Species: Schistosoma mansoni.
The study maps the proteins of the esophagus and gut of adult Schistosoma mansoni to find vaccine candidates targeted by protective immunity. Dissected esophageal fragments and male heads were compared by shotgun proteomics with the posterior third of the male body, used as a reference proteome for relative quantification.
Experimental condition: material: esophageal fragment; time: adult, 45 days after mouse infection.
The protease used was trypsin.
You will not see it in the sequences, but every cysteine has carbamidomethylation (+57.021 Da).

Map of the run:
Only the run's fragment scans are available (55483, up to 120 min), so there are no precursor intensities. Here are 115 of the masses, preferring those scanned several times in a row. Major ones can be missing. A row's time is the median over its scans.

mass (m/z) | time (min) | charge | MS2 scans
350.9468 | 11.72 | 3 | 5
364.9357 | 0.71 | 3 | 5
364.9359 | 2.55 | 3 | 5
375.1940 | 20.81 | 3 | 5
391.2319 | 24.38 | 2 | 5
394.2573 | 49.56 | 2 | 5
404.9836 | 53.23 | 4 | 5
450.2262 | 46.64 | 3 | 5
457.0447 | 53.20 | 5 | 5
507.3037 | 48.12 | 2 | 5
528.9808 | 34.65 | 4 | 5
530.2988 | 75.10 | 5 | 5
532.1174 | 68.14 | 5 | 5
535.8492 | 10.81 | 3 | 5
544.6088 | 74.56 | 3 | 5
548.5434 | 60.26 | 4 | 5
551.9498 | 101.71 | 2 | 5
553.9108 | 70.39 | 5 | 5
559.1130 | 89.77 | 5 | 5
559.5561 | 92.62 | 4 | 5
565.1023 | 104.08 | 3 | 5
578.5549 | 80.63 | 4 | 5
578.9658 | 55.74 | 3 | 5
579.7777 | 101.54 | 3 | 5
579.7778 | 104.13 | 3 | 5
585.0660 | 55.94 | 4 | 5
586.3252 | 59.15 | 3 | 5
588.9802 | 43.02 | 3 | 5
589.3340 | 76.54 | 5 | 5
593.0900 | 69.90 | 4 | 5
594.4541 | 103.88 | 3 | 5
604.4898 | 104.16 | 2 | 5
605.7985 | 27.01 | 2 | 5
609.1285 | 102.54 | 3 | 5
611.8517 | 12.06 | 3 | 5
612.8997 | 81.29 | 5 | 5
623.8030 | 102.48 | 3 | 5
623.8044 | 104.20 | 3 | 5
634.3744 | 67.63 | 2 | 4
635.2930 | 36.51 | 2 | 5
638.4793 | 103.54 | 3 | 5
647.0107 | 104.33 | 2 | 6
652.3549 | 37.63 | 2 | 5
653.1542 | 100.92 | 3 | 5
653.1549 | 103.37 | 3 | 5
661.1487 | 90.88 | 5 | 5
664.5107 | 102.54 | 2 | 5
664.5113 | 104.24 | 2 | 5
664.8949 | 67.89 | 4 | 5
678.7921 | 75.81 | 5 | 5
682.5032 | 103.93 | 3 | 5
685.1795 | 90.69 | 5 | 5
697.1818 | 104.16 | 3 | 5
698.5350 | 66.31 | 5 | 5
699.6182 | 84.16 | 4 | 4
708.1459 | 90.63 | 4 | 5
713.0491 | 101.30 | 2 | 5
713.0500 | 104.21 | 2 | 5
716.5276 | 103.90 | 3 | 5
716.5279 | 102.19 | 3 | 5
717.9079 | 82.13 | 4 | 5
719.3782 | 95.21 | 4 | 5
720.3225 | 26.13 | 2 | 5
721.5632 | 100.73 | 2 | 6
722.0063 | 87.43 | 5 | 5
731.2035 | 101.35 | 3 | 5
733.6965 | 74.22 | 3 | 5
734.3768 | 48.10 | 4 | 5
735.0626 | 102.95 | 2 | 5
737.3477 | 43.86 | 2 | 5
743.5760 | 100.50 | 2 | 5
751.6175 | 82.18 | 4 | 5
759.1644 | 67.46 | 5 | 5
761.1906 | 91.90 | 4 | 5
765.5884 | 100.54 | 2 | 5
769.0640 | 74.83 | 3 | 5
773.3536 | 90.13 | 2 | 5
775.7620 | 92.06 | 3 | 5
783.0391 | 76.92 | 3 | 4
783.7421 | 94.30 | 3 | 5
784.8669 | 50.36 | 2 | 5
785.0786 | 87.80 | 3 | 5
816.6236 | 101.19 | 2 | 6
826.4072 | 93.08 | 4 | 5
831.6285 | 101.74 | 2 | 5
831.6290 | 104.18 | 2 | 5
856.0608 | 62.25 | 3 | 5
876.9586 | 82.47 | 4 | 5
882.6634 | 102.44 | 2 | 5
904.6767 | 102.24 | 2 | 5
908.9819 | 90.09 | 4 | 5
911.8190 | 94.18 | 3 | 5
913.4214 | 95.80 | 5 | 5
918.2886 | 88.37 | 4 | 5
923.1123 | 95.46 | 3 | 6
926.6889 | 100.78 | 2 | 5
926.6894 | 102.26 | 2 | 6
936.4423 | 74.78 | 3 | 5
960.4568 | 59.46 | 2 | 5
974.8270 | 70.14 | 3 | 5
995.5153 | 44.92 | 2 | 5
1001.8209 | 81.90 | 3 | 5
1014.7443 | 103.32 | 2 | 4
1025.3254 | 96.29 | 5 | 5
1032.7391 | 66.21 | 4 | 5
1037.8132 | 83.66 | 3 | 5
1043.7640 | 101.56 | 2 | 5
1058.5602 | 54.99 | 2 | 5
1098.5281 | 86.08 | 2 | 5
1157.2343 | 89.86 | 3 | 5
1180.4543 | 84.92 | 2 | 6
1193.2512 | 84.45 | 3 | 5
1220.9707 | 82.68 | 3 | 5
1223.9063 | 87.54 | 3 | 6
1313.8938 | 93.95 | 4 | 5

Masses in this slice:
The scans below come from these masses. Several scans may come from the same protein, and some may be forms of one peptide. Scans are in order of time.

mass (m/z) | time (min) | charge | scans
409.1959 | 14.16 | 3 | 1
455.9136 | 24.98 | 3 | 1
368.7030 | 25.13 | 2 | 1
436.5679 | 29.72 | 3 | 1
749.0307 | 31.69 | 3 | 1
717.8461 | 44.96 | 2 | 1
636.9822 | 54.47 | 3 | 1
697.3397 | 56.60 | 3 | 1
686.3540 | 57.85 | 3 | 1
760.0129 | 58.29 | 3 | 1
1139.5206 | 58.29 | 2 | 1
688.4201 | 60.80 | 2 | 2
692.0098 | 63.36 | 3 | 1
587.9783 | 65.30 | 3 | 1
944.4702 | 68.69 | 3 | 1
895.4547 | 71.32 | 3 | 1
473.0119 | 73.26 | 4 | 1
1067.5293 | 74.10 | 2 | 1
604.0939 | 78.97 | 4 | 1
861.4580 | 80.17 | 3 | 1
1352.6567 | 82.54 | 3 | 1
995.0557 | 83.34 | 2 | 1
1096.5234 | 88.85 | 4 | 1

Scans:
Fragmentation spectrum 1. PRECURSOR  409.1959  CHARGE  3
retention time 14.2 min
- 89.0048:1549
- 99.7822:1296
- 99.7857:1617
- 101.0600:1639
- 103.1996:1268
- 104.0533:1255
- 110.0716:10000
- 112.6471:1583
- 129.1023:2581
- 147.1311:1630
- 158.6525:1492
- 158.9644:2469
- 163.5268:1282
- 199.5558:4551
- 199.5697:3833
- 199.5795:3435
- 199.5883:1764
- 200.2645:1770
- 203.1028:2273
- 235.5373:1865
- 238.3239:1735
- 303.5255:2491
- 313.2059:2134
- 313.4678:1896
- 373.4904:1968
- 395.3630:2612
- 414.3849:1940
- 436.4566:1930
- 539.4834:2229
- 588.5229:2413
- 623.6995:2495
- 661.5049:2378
Sequence: no confident match

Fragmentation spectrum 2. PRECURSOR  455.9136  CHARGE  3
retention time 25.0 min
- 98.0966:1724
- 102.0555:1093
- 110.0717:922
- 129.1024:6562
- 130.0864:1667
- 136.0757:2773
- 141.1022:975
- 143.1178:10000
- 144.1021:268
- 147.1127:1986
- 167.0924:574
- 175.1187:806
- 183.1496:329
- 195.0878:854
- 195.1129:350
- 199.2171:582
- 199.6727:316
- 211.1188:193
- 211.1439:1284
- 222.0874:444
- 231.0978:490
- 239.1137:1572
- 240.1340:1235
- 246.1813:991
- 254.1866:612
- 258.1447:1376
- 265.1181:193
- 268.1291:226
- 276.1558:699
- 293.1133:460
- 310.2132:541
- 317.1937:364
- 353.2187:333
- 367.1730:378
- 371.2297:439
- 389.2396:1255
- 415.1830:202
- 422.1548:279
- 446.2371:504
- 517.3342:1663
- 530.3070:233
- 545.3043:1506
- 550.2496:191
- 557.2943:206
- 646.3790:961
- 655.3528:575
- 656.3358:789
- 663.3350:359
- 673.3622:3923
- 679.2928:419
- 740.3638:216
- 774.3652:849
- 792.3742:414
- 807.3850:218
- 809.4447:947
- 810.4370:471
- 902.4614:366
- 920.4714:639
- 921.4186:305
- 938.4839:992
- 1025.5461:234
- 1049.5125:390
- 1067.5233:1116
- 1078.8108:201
Sequence: KKNSSQINQYR
Reliability: 0.30
Also possible: TYATPRRPFEK, 0.20
Identified fragments, assuming the first:
m/z 129.1024: b2^2+
m/z 136.0757: Imm-Y
m/z 175.1187: y1
m/z 545.3043: b5
m/z 655.3528: b6-18
m/z 656.3358: b6-17
m/z 673.3622: b6

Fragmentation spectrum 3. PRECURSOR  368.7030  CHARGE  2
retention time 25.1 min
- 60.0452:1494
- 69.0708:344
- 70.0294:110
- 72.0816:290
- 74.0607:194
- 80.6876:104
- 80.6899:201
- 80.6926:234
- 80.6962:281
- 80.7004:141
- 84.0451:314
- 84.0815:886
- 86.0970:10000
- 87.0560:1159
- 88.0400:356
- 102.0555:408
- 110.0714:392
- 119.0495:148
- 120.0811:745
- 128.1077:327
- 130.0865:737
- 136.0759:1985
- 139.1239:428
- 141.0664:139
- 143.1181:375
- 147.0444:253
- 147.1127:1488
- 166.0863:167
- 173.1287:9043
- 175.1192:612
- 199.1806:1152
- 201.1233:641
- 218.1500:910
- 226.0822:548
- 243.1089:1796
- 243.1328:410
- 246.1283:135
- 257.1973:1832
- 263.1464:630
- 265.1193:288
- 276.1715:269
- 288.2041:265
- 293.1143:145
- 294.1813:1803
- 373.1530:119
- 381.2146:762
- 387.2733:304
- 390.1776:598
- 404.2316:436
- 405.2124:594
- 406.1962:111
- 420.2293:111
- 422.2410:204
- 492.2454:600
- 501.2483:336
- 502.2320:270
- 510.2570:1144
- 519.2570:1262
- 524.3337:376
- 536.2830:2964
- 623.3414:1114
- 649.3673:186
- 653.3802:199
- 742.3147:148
Sequence: SLGNFAK
Reliability: 0.85
Identified fragments:
m/z 60.0452: a1
m/z 84.0815: Imm-K-17
m/z 86.0970: Imm-L/I
m/z 87.0560: Imm-N
m/z 120.0811: Imm-F
m/z 130.0865: y1-17
m/z 147.1127: y1
m/z 173.1287: a2
m/z 201.1233: b2
m/z 218.1500: y2
m/z 390.1776: int(GNFA)
m/z 501.2483: b5-18
m/z 502.2320: b5-17
m/z 519.2570: b5
m/z 536.2830: y5
m/z 649.3673: y6

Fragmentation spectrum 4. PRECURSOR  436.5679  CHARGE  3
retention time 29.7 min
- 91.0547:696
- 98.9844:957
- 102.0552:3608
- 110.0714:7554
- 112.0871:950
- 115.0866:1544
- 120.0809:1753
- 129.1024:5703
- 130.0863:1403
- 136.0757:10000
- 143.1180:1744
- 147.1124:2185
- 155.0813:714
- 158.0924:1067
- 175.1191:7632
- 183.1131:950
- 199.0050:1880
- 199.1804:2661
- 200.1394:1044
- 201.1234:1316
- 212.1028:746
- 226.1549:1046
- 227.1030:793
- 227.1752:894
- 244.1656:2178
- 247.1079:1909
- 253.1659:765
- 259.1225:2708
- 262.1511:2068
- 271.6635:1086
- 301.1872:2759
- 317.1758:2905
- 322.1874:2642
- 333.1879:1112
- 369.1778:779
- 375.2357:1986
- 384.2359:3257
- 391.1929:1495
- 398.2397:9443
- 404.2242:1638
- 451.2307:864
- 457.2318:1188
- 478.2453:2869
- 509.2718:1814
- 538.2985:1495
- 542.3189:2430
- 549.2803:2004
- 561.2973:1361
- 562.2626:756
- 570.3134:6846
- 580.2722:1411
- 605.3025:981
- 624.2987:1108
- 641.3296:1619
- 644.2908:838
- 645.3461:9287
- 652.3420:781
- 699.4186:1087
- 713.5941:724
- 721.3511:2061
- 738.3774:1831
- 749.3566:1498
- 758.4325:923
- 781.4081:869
Sequence: IRNWPNEPGPK
Reliability: 0.99
Identified fragments:
m/z 102.0552: Imm-E
m/z 112.0871: Imm-R-17
m/z 129.1024: y1-18
m/z 130.0863: y1-17
m/z 147.1124: y1
m/z 226.1549: y2-18
m/z 244.1656: y2
m/z 253.1659: b2-17
m/z 301.1872: y3
m/z 384.2359: b3
m/z 398.2397: y4
m/z 457.2318: int(RNW)
m/z 509.2718: y5-18
m/z 542.3189: a4
m/z 570.3134: b4
m/z 624.2987: y6-17
m/z 641.3296: y6
m/z 721.3511: y7-17
m/z 738.3774: y7
m/z 781.4081: b6

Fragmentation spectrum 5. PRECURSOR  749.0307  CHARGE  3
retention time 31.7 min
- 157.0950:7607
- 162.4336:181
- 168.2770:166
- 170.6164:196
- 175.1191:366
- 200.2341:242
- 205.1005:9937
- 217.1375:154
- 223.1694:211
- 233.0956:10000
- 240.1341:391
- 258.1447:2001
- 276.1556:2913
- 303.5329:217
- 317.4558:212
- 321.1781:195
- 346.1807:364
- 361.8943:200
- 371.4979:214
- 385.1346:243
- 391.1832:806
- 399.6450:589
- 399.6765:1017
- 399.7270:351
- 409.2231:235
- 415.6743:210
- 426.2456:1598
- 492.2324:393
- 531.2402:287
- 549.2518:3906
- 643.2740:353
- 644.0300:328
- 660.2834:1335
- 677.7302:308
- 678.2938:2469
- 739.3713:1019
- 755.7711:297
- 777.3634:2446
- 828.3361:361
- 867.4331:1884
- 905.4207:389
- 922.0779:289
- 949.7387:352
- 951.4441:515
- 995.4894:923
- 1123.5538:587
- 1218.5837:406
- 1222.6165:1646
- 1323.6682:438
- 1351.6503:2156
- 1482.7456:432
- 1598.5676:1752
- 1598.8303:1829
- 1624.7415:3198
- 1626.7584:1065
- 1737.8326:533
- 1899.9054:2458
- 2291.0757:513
Sequence: TMLPATRPSEQQQVEGTDEK
Reliability: 0.90
Identified fragments:
m/z 205.1005: a2
m/z 233.0956: b2
m/z 258.1447: y2-18
m/z 276.1556: y2
m/z 346.1807: b3
m/z 391.1832: y3
m/z 426.2456: int(PATR)
m/z 492.2324: y4
m/z 531.2402: y5-18
m/z 549.2518: y5
m/z 660.2834: y6-18
m/z 678.2938: y6
m/z 777.3634: y7
m/z 905.4207: y8
m/z 1899.9054: y17

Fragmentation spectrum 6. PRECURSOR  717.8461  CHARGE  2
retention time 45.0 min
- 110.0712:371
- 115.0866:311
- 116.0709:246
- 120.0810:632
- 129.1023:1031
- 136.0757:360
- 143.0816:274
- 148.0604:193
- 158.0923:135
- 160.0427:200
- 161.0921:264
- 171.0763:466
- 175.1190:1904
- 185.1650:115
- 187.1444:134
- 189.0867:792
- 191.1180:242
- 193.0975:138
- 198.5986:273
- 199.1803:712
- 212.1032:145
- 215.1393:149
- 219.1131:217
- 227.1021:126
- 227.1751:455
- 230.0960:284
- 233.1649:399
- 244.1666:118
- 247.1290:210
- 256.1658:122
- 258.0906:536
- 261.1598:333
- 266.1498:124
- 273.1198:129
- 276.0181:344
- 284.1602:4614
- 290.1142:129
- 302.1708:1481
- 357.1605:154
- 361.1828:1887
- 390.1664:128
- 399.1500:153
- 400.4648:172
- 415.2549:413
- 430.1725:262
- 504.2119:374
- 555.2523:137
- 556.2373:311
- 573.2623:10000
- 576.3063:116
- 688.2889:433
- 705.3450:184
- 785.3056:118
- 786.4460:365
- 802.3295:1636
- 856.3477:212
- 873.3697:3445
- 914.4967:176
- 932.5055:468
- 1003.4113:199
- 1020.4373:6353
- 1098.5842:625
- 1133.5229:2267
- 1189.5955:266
Sequence: STIIFANDPDADR
Reliability: 0.99
Identified fragments:
m/z 120.0810: Imm-F
m/z 158.0923: y1-17
m/z 161.0921: a2
m/z 171.0763: b2-18
m/z 175.1190: y1
m/z 187.1444: int(TI-28)
m/z 189.0867: b2
m/z 191.1180: int(FA-28)
m/z 199.1803: int(II-28)
m/z 215.1393: int(TI)
m/z 219.1131: int(FA)
m/z 227.1751: int(II)
m/z 233.1649: int(IF-28)
m/z 261.1598: int(IF)
m/z 273.1198: y2-17
m/z 284.1602: b3-18
m/z 302.1708: b3
m/z 361.1828: y3
m/z 399.1500: int(DPDA)
m/z 415.2549: b4
m/z 555.2523: y5-18
m/z 556.2373: y5-17
m/z 573.2623: y5
m/z 688.2889: y6
m/z 785.3056: y7-17
m/z 802.3295: y7
m/z 856.3477: y8-17
m/z 873.3697: y8
m/z 1003.4113: y9-17
m/z 1020.4373: y9
m/z 1133.5229: y10

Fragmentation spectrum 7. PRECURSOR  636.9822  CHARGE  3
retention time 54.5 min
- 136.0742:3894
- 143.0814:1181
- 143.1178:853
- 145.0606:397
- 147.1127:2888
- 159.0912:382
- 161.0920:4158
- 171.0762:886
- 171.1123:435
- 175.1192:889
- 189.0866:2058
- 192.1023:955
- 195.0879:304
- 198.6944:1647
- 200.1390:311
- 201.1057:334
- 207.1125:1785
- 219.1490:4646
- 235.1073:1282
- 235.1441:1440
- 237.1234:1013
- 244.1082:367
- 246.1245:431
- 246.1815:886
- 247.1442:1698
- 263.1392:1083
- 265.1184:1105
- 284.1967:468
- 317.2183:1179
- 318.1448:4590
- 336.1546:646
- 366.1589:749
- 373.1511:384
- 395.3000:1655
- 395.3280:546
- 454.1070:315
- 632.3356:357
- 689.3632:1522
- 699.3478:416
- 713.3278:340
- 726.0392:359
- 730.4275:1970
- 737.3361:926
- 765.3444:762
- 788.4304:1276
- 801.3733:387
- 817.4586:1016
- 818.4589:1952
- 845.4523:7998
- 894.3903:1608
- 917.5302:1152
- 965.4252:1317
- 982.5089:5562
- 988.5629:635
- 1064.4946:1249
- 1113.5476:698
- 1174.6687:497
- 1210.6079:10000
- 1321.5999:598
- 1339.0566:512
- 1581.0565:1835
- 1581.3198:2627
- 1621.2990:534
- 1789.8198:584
Sequence: TSFVYTPMHGVGWEAVK
Reliability: 0.99
Identified fragments:
m/z 136.0742: Imm-Y
m/z 143.1178: int(AV-28)
m/z 147.1127: y1
m/z 159.0912: Imm-W
m/z 161.0920: a2
m/z 171.0762: b2-18
m/z 171.1123: int(AV)
m/z 189.0866: b2
m/z 195.0879: int(HG)
m/z 207.1125: int(SF-28)
m/z 219.1490: int(FV-28)
m/z 235.1073: int(SF)
m/z 235.1441: int(VY-28)
m/z 237.1234: int(YT-28)
m/z 244.1082: int(GW)
m/z 246.1815: y2
m/z 247.1442: int(FV)
m/z 263.1392: int(VY)
m/z 265.1184: int(YT)
m/z 317.2183: y3
m/z 318.1448: b3-18
m/z 336.1546: b3
m/z 366.1589: int(PMH)
m/z 373.1511: int(GWE)
m/z 632.3356: y5
m/z 689.3632: y6
m/z 788.4304: y7
m/z 845.4523: y8
m/z 982.5089: y9
m/z 1064.4946: b9
m/z 1113.5476: y10
m/z 1210.6079: y11

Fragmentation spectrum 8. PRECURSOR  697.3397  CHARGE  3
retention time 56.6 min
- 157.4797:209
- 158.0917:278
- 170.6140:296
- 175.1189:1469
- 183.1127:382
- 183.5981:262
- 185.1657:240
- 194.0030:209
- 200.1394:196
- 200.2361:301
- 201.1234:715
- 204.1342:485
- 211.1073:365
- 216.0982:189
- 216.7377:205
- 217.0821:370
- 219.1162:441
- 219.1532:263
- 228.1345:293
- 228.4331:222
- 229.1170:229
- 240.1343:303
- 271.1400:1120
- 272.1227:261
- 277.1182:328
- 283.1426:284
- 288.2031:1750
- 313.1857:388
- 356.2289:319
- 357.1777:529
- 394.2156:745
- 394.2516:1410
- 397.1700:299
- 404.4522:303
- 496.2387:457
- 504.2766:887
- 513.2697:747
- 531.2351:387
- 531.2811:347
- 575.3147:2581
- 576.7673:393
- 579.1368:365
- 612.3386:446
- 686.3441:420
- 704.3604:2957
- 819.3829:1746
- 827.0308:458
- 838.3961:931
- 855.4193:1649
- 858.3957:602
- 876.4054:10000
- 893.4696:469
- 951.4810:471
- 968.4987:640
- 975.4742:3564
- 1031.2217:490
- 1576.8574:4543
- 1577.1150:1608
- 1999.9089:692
Sequence: VGNLEVQDLM[Oxidation]VGDEASELR
Reliability: 0.99
Identified fragments:
m/z 158.0917: y1-17
m/z 175.1189: y1
m/z 200.1394: int(NL-28)
m/z 201.1234: int(EV-28)
m/z 211.1073: int(EV-18)
m/z 217.0821: int(SE)
m/z 228.1345: int(NL)
m/z 229.1170: int(EV)
m/z 271.1400: b3
m/z 272.1227: int(VGD)
m/z 288.2031: y2
m/z 357.1777: int(NLE)
m/z 496.2387: b5-17
m/z 504.2766: y4
m/z 513.2697: b5
m/z 575.3147: y5
m/z 612.3386: b6
m/z 686.3441: y6-18
m/z 704.3604: y6
m/z 819.3829: y7
m/z 838.3961: b8-17
m/z 855.4193: b8
m/z 858.3957: y8-18
m/z 876.4054: y8
m/z 951.4810: b9-17
m/z 968.4987: b9
m/z 975.4742: y9

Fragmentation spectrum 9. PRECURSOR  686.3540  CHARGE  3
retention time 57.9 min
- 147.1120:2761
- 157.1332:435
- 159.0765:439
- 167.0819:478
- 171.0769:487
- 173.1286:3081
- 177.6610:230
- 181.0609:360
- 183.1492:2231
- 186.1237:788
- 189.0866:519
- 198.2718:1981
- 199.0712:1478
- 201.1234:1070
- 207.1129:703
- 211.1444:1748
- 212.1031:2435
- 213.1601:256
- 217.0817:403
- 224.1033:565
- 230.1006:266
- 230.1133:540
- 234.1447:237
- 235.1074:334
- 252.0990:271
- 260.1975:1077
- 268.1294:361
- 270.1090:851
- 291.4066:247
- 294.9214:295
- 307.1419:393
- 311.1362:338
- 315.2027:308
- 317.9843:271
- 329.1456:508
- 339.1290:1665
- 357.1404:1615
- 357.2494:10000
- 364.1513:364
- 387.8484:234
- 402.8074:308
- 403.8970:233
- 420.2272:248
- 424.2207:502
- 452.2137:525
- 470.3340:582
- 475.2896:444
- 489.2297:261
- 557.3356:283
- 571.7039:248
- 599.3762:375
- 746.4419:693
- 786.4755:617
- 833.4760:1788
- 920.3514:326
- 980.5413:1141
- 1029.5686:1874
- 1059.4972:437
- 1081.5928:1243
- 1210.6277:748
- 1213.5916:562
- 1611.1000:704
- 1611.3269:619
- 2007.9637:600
Sequence: ESASLSSGKETFSFEIPLK
Reliability: 0.99
Identified fragments:
m/z 147.1120: y1
m/z 159.0765: int(SA)
m/z 173.1286: int(SL-28)
m/z 183.1492: int(IP-28)
m/z 186.1237: int(GK)
m/z 189.0866: a2
m/z 199.0712: b2-18
m/z 201.1234: int(SL)
m/z 207.1129: int(FS-28)
m/z 211.1444: int(IP)
m/z 217.0817: b2
m/z 235.1074: int(FS)
m/z 260.1975: y2
m/z 270.1090: b3-18
m/z 357.1404: b4-18
m/z 357.2494: y3
m/z 364.1513: int(SFE)
m/z 470.3340: y4
m/z 599.3762: y5
m/z 746.4419: y6
m/z 833.4760: y7
m/z 980.5413: y8
m/z 1059.4972: b11-18
m/z 1081.5928: y9
m/z 1210.6277: y10

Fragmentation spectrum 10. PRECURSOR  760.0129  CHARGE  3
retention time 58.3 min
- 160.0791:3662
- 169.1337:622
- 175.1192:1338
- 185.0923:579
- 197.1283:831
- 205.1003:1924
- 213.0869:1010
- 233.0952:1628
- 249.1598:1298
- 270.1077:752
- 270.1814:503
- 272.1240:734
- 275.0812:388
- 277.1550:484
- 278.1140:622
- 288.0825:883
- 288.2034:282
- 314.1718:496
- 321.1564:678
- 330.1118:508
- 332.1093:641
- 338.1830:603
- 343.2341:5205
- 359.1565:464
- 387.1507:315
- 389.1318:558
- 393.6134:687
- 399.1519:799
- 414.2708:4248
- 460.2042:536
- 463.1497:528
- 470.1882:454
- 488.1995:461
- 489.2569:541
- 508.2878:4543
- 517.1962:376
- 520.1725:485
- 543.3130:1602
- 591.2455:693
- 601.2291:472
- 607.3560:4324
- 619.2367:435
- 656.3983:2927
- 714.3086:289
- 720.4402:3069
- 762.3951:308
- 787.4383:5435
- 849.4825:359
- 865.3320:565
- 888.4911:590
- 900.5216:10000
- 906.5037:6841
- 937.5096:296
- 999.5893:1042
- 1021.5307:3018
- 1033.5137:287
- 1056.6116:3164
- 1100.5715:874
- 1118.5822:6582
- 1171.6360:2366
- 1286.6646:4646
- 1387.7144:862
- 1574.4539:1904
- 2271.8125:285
Sequence: LYNCCATYNPDGELVGLYR
Reliability: 0.99
Identified fragments:
m/z 175.1192: y1
m/z 249.1598: a2
m/z 270.1077: int(PDG)
m/z 270.1814: int(LVG)
m/z 277.1550: b2
m/z 321.1564: y2-17
m/z 338.1830: y2
m/z 399.1519: int(PDGE)
m/z 508.2878: y4
m/z 607.3560: y5
m/z 720.4402: y6
m/z 849.4825: y7
m/z 865.3320: b7-18
m/z 888.4911: y8-18
m/z 906.5037: y8
m/z 1021.5307: y9
m/z 1100.5715: y10-18
m/z 1118.5822: y10
Apparently also in the isolation window: MTDDGVLMLEAPVK/2 at m/z 759.88, with b2 233.0952, y3 343.2341, y4 414.2708, b4 463.1497, b5 520.1725, y5 543.3130, b6 619.2367, y6 656.3983, y7 787.4383, y8 900.5216, y9 999.5893, y10 1056.6116, y11 1171.6360, y12 1286.6646, y13 1387.7144

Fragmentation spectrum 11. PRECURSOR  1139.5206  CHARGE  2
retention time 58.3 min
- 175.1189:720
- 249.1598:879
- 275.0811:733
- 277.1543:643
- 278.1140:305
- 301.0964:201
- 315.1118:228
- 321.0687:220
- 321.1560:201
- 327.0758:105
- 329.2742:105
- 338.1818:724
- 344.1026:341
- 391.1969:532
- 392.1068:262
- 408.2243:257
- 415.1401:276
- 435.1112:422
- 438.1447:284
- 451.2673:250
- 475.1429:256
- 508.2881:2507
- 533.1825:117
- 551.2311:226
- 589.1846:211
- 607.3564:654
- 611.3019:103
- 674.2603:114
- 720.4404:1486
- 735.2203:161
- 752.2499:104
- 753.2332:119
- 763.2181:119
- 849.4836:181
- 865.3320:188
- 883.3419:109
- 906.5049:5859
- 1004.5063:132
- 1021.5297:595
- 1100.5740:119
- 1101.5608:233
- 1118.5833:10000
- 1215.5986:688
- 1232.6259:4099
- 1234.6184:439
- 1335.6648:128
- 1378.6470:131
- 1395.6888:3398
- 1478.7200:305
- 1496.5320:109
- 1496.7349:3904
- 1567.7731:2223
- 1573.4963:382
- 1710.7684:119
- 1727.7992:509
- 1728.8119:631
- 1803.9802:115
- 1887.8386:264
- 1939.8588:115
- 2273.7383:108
Same neutral mass as scan 10, in a different charge state and at about the same time. Recurring here: scan 10's y2, y4, y5, y6, y7, y8, y9 and y10.
Sequence: LYNCCATYNPDGELVGLYR
Reliability: 0.99
Identified fragments:
m/z 175.1189: y1
m/z 249.1598: a2
m/z 275.0811: int(NC)
m/z 277.1543: b2
m/z 278.1140: int(YN)
m/z 321.0687: int(CC)
m/z 321.1560: y2-17
m/z 338.1818: y2
m/z 391.1969: b3
m/z 392.1068: int(CCA)
m/z 435.1112: int(NCC)
m/z 438.1447: int(YNC)
m/z 451.2673: y3
m/z 508.2881: y4
m/z 551.2311: b4
m/z 607.3564: y5
m/z 611.3019: int(PDGELV)
m/z 720.4404: y6
m/z 849.4836: y7
m/z 865.3320: b7-18
m/z 883.3419: b7
m/z 906.5049: y8
m/z 1004.5063: y9-17
m/z 1021.5297: y9
m/z 1100.5740: y10-18
m/z 1101.5608: y10-17
m/z 1118.5833: y10
m/z 1215.5986: y11-17
m/z 1232.6259: y11
m/z 1395.6888: y12
m/z 1478.7200: y13-18
m/z 1496.7349: y13
m/z 1567.7731: y14
m/z 1710.7684: y15-17
m/z 1727.7992: y15
m/z 1728.8119: y15 iso1
m/z 1887.8386: y16

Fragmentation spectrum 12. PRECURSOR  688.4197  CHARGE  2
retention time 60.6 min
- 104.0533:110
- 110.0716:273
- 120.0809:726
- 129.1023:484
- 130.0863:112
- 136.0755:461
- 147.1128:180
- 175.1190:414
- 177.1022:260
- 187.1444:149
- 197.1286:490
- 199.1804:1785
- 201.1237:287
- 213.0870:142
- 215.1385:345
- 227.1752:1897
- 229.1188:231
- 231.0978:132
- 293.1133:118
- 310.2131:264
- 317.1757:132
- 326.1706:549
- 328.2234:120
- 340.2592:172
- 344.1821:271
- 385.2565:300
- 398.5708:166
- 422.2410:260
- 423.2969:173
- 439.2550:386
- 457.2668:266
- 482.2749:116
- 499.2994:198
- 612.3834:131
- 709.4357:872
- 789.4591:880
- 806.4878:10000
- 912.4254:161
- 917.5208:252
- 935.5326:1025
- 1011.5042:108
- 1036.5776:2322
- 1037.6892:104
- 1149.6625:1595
Sequence: ILLTEPPLNPLR
Reliability: 0.99
Identified fragments:
m/z 175.1190: y1
m/z 187.1444: int(LT-28)
m/z 197.1286: int(LT-18)
m/z 199.1804: a2
m/z 213.0870: int(TE-18)
m/z 215.1385: int(LT)
m/z 227.1752: b2
m/z 231.0978: int(TE)
m/z 310.2131: int(LLT-18)
m/z 326.1706: int(LTE-18)
m/z 328.2234: int(LLT)
m/z 340.2592: b3
m/z 344.1821: int(LTE)
m/z 385.2565: y3
m/z 422.2410: int(PPLN)
m/z 423.2969: b4-18
m/z 457.2668: int(LLTE)
m/z 482.2749: y4-17
m/z 499.2994: y4
m/z 612.3834: y5
m/z 709.4357: y6
m/z 789.4591: y7-17
m/z 806.4878: y7
m/z 917.5208: y8-18
m/z 935.5326: y8
m/z 1036.5776: y9
m/z 1149.6625: y10

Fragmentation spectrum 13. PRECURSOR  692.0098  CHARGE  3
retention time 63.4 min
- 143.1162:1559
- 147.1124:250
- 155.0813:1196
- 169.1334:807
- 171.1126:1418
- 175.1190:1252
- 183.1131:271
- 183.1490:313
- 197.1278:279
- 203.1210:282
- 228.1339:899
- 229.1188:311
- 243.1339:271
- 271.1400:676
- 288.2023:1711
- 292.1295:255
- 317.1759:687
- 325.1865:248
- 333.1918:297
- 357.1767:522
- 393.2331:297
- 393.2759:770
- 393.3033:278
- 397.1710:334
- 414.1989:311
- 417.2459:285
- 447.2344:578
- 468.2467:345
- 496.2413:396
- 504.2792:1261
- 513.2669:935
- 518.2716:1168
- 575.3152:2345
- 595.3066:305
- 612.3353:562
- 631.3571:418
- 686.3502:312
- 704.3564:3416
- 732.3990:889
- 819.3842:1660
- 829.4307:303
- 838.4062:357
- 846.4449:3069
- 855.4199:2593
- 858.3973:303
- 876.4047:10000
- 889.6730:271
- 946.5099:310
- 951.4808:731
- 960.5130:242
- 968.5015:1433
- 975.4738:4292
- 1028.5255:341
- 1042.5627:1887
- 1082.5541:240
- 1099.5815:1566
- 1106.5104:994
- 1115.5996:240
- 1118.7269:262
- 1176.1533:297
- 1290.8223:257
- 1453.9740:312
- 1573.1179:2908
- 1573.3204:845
Relative to scan 8, the neutral mass is about 15.99 Da lighter. Recurring here: that scan's y1, y2, y4, y5, y6, y7, y8 and y9.
Sequence: VGNLEVQDLMVGDEASELR
Reliability: 0.99
Identified fragments:
m/z 175.1190: y1
m/z 228.1339: int(NL)
m/z 229.1188: int(EV)
m/z 243.1339: int(LE)
m/z 271.1400: b3
m/z 288.2023: y2
m/z 357.1767: int(NLE)
m/z 414.1989: int(GNLE)
m/z 417.2459: y3
m/z 496.2413: b5-17
m/z 504.2792: y4
m/z 513.2669: b5
m/z 575.3152: y5
m/z 595.3066: b6-17
m/z 612.3353: b6
m/z 686.3502: y6-18
m/z 704.3564: y6
m/z 819.3842: y7
m/z 855.4199: b8
m/z 858.3973: y8-18
m/z 876.4047: y8
m/z 951.4808: b9-17
m/z 968.5015: b9
m/z 975.4738: y9
m/z 1106.5104: y10

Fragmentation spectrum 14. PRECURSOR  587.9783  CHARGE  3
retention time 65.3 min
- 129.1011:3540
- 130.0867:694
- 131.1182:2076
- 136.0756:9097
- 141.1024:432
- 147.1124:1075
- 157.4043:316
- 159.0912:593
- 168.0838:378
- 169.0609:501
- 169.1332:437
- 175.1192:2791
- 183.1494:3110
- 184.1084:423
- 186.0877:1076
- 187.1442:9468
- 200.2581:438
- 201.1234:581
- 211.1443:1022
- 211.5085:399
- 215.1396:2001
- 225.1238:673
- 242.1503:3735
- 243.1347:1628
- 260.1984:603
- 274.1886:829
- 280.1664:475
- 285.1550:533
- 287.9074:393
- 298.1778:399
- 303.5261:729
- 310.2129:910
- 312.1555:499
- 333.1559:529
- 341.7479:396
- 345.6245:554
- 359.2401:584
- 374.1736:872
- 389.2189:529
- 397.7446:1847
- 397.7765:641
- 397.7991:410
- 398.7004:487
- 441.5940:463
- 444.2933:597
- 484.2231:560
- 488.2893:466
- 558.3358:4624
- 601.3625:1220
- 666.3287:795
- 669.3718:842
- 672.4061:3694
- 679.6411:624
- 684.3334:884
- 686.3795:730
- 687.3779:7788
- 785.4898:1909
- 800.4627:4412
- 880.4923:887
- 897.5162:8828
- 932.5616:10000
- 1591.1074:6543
Sequence: QMLELSYPLENGIVR
Reliability: 0.95
Identified fragments:
m/z 136.0756: Imm-Y
m/z 175.1192: y1
m/z 274.1886: y2
m/z 285.1550: int(NGI)
m/z 374.1736: int(MLE)
m/z 444.2933: y4
m/z 484.2231: b4-18
m/z 558.3358: y5
m/z 669.3718: y6-18
m/z 684.3334: b6-18
m/z 687.3779: y6
m/z 800.4627: y7
m/z 880.4923: y8-17
m/z 897.5162: y8

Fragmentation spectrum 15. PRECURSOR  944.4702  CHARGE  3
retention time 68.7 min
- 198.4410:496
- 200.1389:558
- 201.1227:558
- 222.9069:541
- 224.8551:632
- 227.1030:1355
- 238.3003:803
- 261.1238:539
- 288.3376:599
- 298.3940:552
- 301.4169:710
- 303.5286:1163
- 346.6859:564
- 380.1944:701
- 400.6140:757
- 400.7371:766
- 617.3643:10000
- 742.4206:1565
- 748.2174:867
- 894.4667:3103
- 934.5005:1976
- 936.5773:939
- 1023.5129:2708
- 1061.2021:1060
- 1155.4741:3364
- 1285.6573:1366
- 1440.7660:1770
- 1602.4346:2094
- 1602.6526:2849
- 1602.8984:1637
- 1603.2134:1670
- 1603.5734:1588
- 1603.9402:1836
Sequence: EIHPYECPEIISLNIEGGYPPYLK
Reliability: 0.60
Identified fragments:
m/z 380.1944: b3
m/z 617.3643: y5
m/z 894.4667: y8
m/z 1023.5129: y9
m/z 1155.4741: b9

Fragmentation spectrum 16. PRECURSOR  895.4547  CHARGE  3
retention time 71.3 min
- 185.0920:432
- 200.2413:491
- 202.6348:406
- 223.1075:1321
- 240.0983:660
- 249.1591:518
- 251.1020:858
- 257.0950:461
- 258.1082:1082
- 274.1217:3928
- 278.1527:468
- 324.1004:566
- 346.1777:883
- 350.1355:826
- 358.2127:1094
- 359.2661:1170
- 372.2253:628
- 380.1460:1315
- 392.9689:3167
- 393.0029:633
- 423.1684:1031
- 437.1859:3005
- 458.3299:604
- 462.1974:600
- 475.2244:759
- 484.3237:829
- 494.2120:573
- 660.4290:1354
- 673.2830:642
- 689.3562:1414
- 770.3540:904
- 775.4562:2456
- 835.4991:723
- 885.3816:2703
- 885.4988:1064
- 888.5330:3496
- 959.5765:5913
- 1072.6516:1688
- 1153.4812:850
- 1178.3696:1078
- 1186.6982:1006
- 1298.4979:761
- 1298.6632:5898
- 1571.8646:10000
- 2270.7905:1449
Sequence: LCYVAYDVEQEQNLALDTTVLVK
Reliability: 0.99
Identified fragments:
m/z 240.0983: int(EQ-18)
m/z 258.1082: int(EQ)
m/z 274.1217: b2
m/z 324.1004: int(CY)
m/z 350.1355: int(AYD)
m/z 359.2661: y3
m/z 423.1684: int(CYV)
m/z 437.1859: b3
m/z 458.3299: y4
m/z 660.4290: y6
m/z 770.3540: b6
m/z 775.4562: y7
m/z 885.3816: b7
m/z 888.5330: y8
m/z 959.5765: y9
m/z 1072.6516: y10
m/z 1186.6982: y11
m/z 1571.8646: y14

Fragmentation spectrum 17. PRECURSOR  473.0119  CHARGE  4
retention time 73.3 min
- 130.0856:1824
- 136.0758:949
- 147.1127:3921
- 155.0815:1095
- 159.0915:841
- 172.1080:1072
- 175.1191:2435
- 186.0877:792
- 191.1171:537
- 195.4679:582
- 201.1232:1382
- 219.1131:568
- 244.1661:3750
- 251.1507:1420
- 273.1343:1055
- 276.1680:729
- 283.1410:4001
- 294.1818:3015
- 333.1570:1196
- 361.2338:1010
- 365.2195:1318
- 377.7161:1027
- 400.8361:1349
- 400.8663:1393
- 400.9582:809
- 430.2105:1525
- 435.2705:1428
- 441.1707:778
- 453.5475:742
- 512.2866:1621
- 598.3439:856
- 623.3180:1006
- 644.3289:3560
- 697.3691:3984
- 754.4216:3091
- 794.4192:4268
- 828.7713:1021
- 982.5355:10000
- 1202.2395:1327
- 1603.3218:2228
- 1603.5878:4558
Sequence: KLHLFDIDIPGQFAFK
Reliability: 0.99
Identified fragments:
m/z 130.0856: y1-17
m/z 147.1127: y1
m/z 155.0815: int(PG)
m/z 186.0877: int(GQ)
m/z 191.1171: int(FA-28)
m/z 219.1131: int(FA)
m/z 251.1507: int(LH)
m/z 276.1680: y2-18
m/z 283.1410: int(PGQ)
m/z 294.1818: y2
m/z 333.1570: int(GQF)
m/z 361.2338: b3-18
m/z 365.2195: y3
m/z 377.7161: b6^2+
m/z 430.2105: int(PGQF)
m/z 512.2866: y4
m/z 623.3180: y5-17
m/z 697.3691: y6
m/z 754.4216: b6
m/z 794.4192: y7
m/z 982.5355: b8

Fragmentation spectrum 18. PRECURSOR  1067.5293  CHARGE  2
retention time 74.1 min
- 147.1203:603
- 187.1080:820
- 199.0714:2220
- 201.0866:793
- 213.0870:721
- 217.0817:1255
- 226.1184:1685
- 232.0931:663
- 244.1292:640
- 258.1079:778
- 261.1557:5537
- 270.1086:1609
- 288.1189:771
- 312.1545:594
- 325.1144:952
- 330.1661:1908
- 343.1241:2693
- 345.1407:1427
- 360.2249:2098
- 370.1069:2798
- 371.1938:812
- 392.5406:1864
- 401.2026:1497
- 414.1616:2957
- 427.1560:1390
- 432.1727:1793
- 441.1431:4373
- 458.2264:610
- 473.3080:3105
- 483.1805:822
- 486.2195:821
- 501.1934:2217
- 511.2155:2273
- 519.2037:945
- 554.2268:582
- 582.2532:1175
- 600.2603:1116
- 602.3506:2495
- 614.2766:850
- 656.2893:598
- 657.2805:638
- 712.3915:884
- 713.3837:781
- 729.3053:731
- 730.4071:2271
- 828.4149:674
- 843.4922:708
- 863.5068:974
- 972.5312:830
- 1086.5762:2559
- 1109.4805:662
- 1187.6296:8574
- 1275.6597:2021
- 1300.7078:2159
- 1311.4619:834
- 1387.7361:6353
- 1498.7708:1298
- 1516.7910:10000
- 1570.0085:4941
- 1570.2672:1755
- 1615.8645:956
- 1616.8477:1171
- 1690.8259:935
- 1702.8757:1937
Sequence: SGSEASVESLTNELQELVNK
Reliability: 0.99
Identified fragments:
m/z 187.1080: int(SV)
m/z 199.0714: int(SE-18)
m/z 201.0866: int(EA)
m/z 217.0817: int(SE)
m/z 232.0931: b3
m/z 244.1292: y2-17
m/z 258.1079: int(QE)
m/z 261.1557: y2
m/z 270.1086: int(SEA-18)
m/z 288.1189: int(SEA)
m/z 312.1545: int(ESL-18)
m/z 330.1661: int(ESL)
m/z 343.1241: b4-18
m/z 345.1407: int(TNE)
m/z 360.2249: y3
m/z 371.1938: int(ELQ)
m/z 414.1616: b5-18
m/z 432.1727: b5
m/z 458.2264: int(LTNE)
m/z 473.3080: y4
m/z 501.1934: b6-18
m/z 519.2037: b6
m/z 600.2603: b7-18
m/z 602.3506: y5
m/z 712.3915: y6-18
m/z 713.3837: y6-17
m/z 729.3053: b8-18
m/z 730.4071: y6
m/z 843.4922: y7
m/z 972.5312: y8
m/z 1086.5762: y9
m/z 1187.6296: y10
m/z 1300.7078: y11
m/z 1387.7361: y12
m/z 1498.7708: y13-18
m/z 1516.7910: y13
m/z 1615.8645: y14
m/z 1702.8757: y15

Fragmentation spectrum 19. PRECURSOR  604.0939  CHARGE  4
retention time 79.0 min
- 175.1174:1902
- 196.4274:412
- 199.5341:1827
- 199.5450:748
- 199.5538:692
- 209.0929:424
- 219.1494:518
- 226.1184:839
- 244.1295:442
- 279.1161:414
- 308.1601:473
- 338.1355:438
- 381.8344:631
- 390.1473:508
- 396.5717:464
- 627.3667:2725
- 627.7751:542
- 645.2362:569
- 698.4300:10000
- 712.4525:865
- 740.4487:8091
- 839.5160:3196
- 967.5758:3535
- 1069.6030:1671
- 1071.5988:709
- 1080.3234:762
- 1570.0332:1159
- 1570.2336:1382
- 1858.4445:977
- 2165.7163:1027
Sequence: [Acetyl]-MLRLALVQMFVGADKPANIKR
Reliability: 0.90
Identified fragments:
m/z 175.1174: y1
m/z 244.1295: int(DK)
m/z 279.1161: int(MF)
m/z 627.3667: b5
m/z 698.4300: y6
m/z 712.4525: a6
m/z 740.4487: b6
m/z 839.5160: b7
m/z 967.5758: b8
m/z 1069.6030: y10

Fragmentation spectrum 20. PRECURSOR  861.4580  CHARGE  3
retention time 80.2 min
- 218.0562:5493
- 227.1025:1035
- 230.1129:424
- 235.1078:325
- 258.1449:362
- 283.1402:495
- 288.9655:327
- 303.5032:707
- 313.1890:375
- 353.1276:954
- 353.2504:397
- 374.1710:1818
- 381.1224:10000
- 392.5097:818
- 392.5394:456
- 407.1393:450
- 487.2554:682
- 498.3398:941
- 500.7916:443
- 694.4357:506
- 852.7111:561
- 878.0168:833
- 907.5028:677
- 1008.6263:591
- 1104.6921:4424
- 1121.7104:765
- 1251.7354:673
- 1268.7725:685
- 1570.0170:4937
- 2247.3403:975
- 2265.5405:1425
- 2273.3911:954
Sequence: CGYAGATFPEFIFPSLIGRPILR
Reliability: 0.90
Identified fragments:
m/z 218.0562: b2
m/z 227.1025: int(PE)
m/z 230.1129: int(GAT)
m/z 235.1078: int(YA)
m/z 353.1276: a3
m/z 374.1710: int(FPE)
m/z 381.1224: b3
m/z 487.2554: int(PEFI)
m/z 498.3398: y4
m/z 694.4357: y6-17
m/z 878.0168: y15^2+
m/z 1104.6921: y10-17
m/z 1121.7104: y10
m/z 1251.7354: y11-17
m/z 1268.7725: y11

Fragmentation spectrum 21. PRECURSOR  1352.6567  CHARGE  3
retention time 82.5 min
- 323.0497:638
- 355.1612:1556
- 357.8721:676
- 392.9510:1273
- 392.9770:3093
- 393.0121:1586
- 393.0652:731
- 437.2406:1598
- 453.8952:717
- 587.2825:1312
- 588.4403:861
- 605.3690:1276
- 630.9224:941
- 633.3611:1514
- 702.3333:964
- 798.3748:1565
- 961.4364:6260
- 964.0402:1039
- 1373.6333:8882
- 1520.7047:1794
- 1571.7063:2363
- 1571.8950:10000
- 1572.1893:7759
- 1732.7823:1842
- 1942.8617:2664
Sequence: TLVSCFGFPPLEPVPEQITPNPDFPTVN[Deamidated]YPNPEEGR
Reliability: 0.60
Identified fragments:
m/z 355.1612: int(PEQ)
m/z 437.2406: int(PPLE)
m/z 587.2825: y5
m/z 633.3611: int(PPLEPV)
m/z 798.3748: y7
m/z 961.4364: y8
m/z 1373.6333: y12
m/z 1520.7047: y13
m/z 1732.7823: y15

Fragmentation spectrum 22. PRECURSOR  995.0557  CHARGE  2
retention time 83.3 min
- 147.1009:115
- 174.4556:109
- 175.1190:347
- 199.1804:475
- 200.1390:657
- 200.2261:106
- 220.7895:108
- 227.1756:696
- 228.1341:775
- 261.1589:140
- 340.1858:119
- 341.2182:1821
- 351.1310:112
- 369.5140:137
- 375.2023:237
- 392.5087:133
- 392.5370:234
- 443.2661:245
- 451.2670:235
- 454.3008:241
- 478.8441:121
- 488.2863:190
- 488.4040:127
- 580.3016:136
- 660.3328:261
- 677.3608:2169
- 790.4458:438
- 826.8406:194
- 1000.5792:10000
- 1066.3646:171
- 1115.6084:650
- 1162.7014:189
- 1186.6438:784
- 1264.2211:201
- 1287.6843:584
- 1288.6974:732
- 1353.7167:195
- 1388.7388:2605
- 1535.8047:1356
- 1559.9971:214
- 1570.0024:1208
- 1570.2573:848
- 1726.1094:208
Sequence: LLNLFTTADPILPELYR
Reliability: 0.99
Identified fragments:
m/z 175.1190: y1
m/z 199.1804: a2
m/z 200.1390: int(LN-28)
m/z 227.1756: b2
m/z 228.1341: int(LN)
m/z 261.1589: int(LF)
m/z 340.1858: int(LPE)
m/z 341.2182: b3
m/z 375.2023: int(NLF)
m/z 451.2670: y3
m/z 454.3008: b4
m/z 488.2863: int(LNLF)
m/z 580.3016: y4
m/z 660.3328: y5-17
m/z 677.3608: y5
m/z 790.4458: y6
m/z 1000.5792: y8
m/z 1115.6084: y9
m/z 1186.6438: y10
m/z 1287.6843: y11
m/z 1288.6974: y11 iso1
m/z 1388.7388: y12
m/z 1535.8047: y13

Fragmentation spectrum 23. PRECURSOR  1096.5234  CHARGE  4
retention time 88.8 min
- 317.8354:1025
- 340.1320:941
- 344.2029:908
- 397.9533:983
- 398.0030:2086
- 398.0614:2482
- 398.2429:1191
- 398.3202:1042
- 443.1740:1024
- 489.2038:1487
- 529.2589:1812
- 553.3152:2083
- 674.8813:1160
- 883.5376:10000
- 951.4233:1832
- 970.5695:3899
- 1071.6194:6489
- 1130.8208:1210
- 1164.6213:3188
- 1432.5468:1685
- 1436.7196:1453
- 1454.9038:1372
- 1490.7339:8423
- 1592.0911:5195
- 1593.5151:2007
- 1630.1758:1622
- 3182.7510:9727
Sequence: ALDTQCYVGMCSPACNLELDYISHAESLITSPWGIVIAK
Reliability: 0.60
Identified fragments:
m/z 529.2589: b5
m/z 553.3152: int(PWGIV)
m/z 883.5376: y8
m/z 951.4233: b8
m/z 970.5695: y9
m/z 1071.6194: y10

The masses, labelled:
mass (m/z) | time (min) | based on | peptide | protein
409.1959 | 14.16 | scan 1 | unassigned | -
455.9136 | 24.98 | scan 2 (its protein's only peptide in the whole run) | KKNSSQINQYR (only a guess) | RanBP2-type domain-containing protein (A0A3Q0KPM9), if the peptide is right (rests on one peptide)
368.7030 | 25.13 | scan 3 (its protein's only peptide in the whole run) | SLGNFAK | COesterase domain-containing protein (A0A5K4F821) (rests on one peptide)
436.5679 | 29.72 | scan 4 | IRNWPNEPGPK | Putative phosphoglucomutase (A0A3Q0KIP8)
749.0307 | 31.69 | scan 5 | TMLPATRPSEQQQVEGTDEK | UBX domain-containing protein (A0A3Q0KD47)
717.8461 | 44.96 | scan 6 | STIIFANDPDADR | Putative phosphoglucomutase (A0A3Q0KIP8)
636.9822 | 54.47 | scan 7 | TSFVYTPMHGVGWEAVK | Putative phosphoglucomutase (A0A3Q0KIP8)
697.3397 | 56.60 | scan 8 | VGNLEVQDLM[Oxidation]VGDEASELR | Actin-related protein 2 (A0A3Q0KJS3)
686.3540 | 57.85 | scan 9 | ESASLSSGKETFSFEIPLK | omega-amidase (A0A5K4F420)
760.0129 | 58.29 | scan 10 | LYNCCATYNPDGELVGLYR | omega-amidase (A0A5K4F420)
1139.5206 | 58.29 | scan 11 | LYNCCATYNPDGELVGLYR | omega-amidase (A0A5K4F420)
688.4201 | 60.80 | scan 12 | ILLTEPPLNPLR | Actin-related protein 2 (A0A3Q0KJS3)
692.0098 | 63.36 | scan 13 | VGNLEVQDLMVGDEASELR | Actin-related protein 2 (A0A3Q0KJS3)
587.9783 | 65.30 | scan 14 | QMLELSYPLENGIVR | Actin-related protein 2 (A0A3Q0KJS3)
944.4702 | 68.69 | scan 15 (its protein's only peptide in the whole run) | EIHPYECPEIISLNIEGGYPPYLK (uncertain) | Divalent cation tolerance cuta-related (G4VBZ2), if the peptide is right (rests on one peptide)
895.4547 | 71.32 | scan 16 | LCYVAYDVEQEQNLALDTTVLVK | Actin-related protein 2 (A0A3Q0KJS3)
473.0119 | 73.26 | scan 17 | KLHLFDIDIPGQFAFK | omega-amidase (A0A5K4F420)
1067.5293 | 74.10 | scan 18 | SGSEASVESLTNELQELVNK | Putative phosphoglucomutase (A0A3Q0KIP8)
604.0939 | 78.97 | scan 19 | [Acetyl]-MLRLALVQMFVGADKPANIKR | omega-amidase (A0A5K4F420)
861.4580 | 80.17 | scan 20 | CGYAGATFPEFIFPSLIGRPILR | Actin-related protein 2 (A0A3Q0KJS3)
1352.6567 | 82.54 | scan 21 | TLVSCFGFPPLEPVPEQITPNPDFPTVN[Deamidated]YPNPEEGR (uncertain) | Putative phosphoglucomutase (A0A3Q0KIP8), if the peptide is right
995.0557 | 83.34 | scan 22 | LLNLFTTADPILPELYR | UBX domain-containing protein (A0A3Q0KD47)
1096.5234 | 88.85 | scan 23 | ALDTQCYVGMCSPACNLELDYISHAESLITSPWGIVIAK (uncertain) | omega-amidase (A0A5K4F420), if the peptide is right

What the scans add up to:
- Scans 4, 6, 7 and 18: 4 peptides of Putative phosphoglucomutase (A0A3Q0KIP8). These scans cover residues 233-249, 300-312, 481-491 and 563-582 of its 600 residues. Scan 21 may belong here too.
- Scans 5 and 22: 2 peptides of UBX domain-containing protein (A0A3Q0KD47). These scans cover residues 238-257 and 291-307 of its 486 residues.
- Scans 8, 12, 13, 14, 16 and 20: 5 peptides of Actin-related protein 2 (A0A3Q0KJS3). These scans cover residues 22-44, 49-82, 109-120 and 222-244 of its 396 residues.
- Scans 9, 10, 11, 17 and 19: 4 peptides of omega-amidase (A0A5K4F420). These scans cover residues 1-21 and 94-147 of its 290 residues. Scan 23 may belong here too.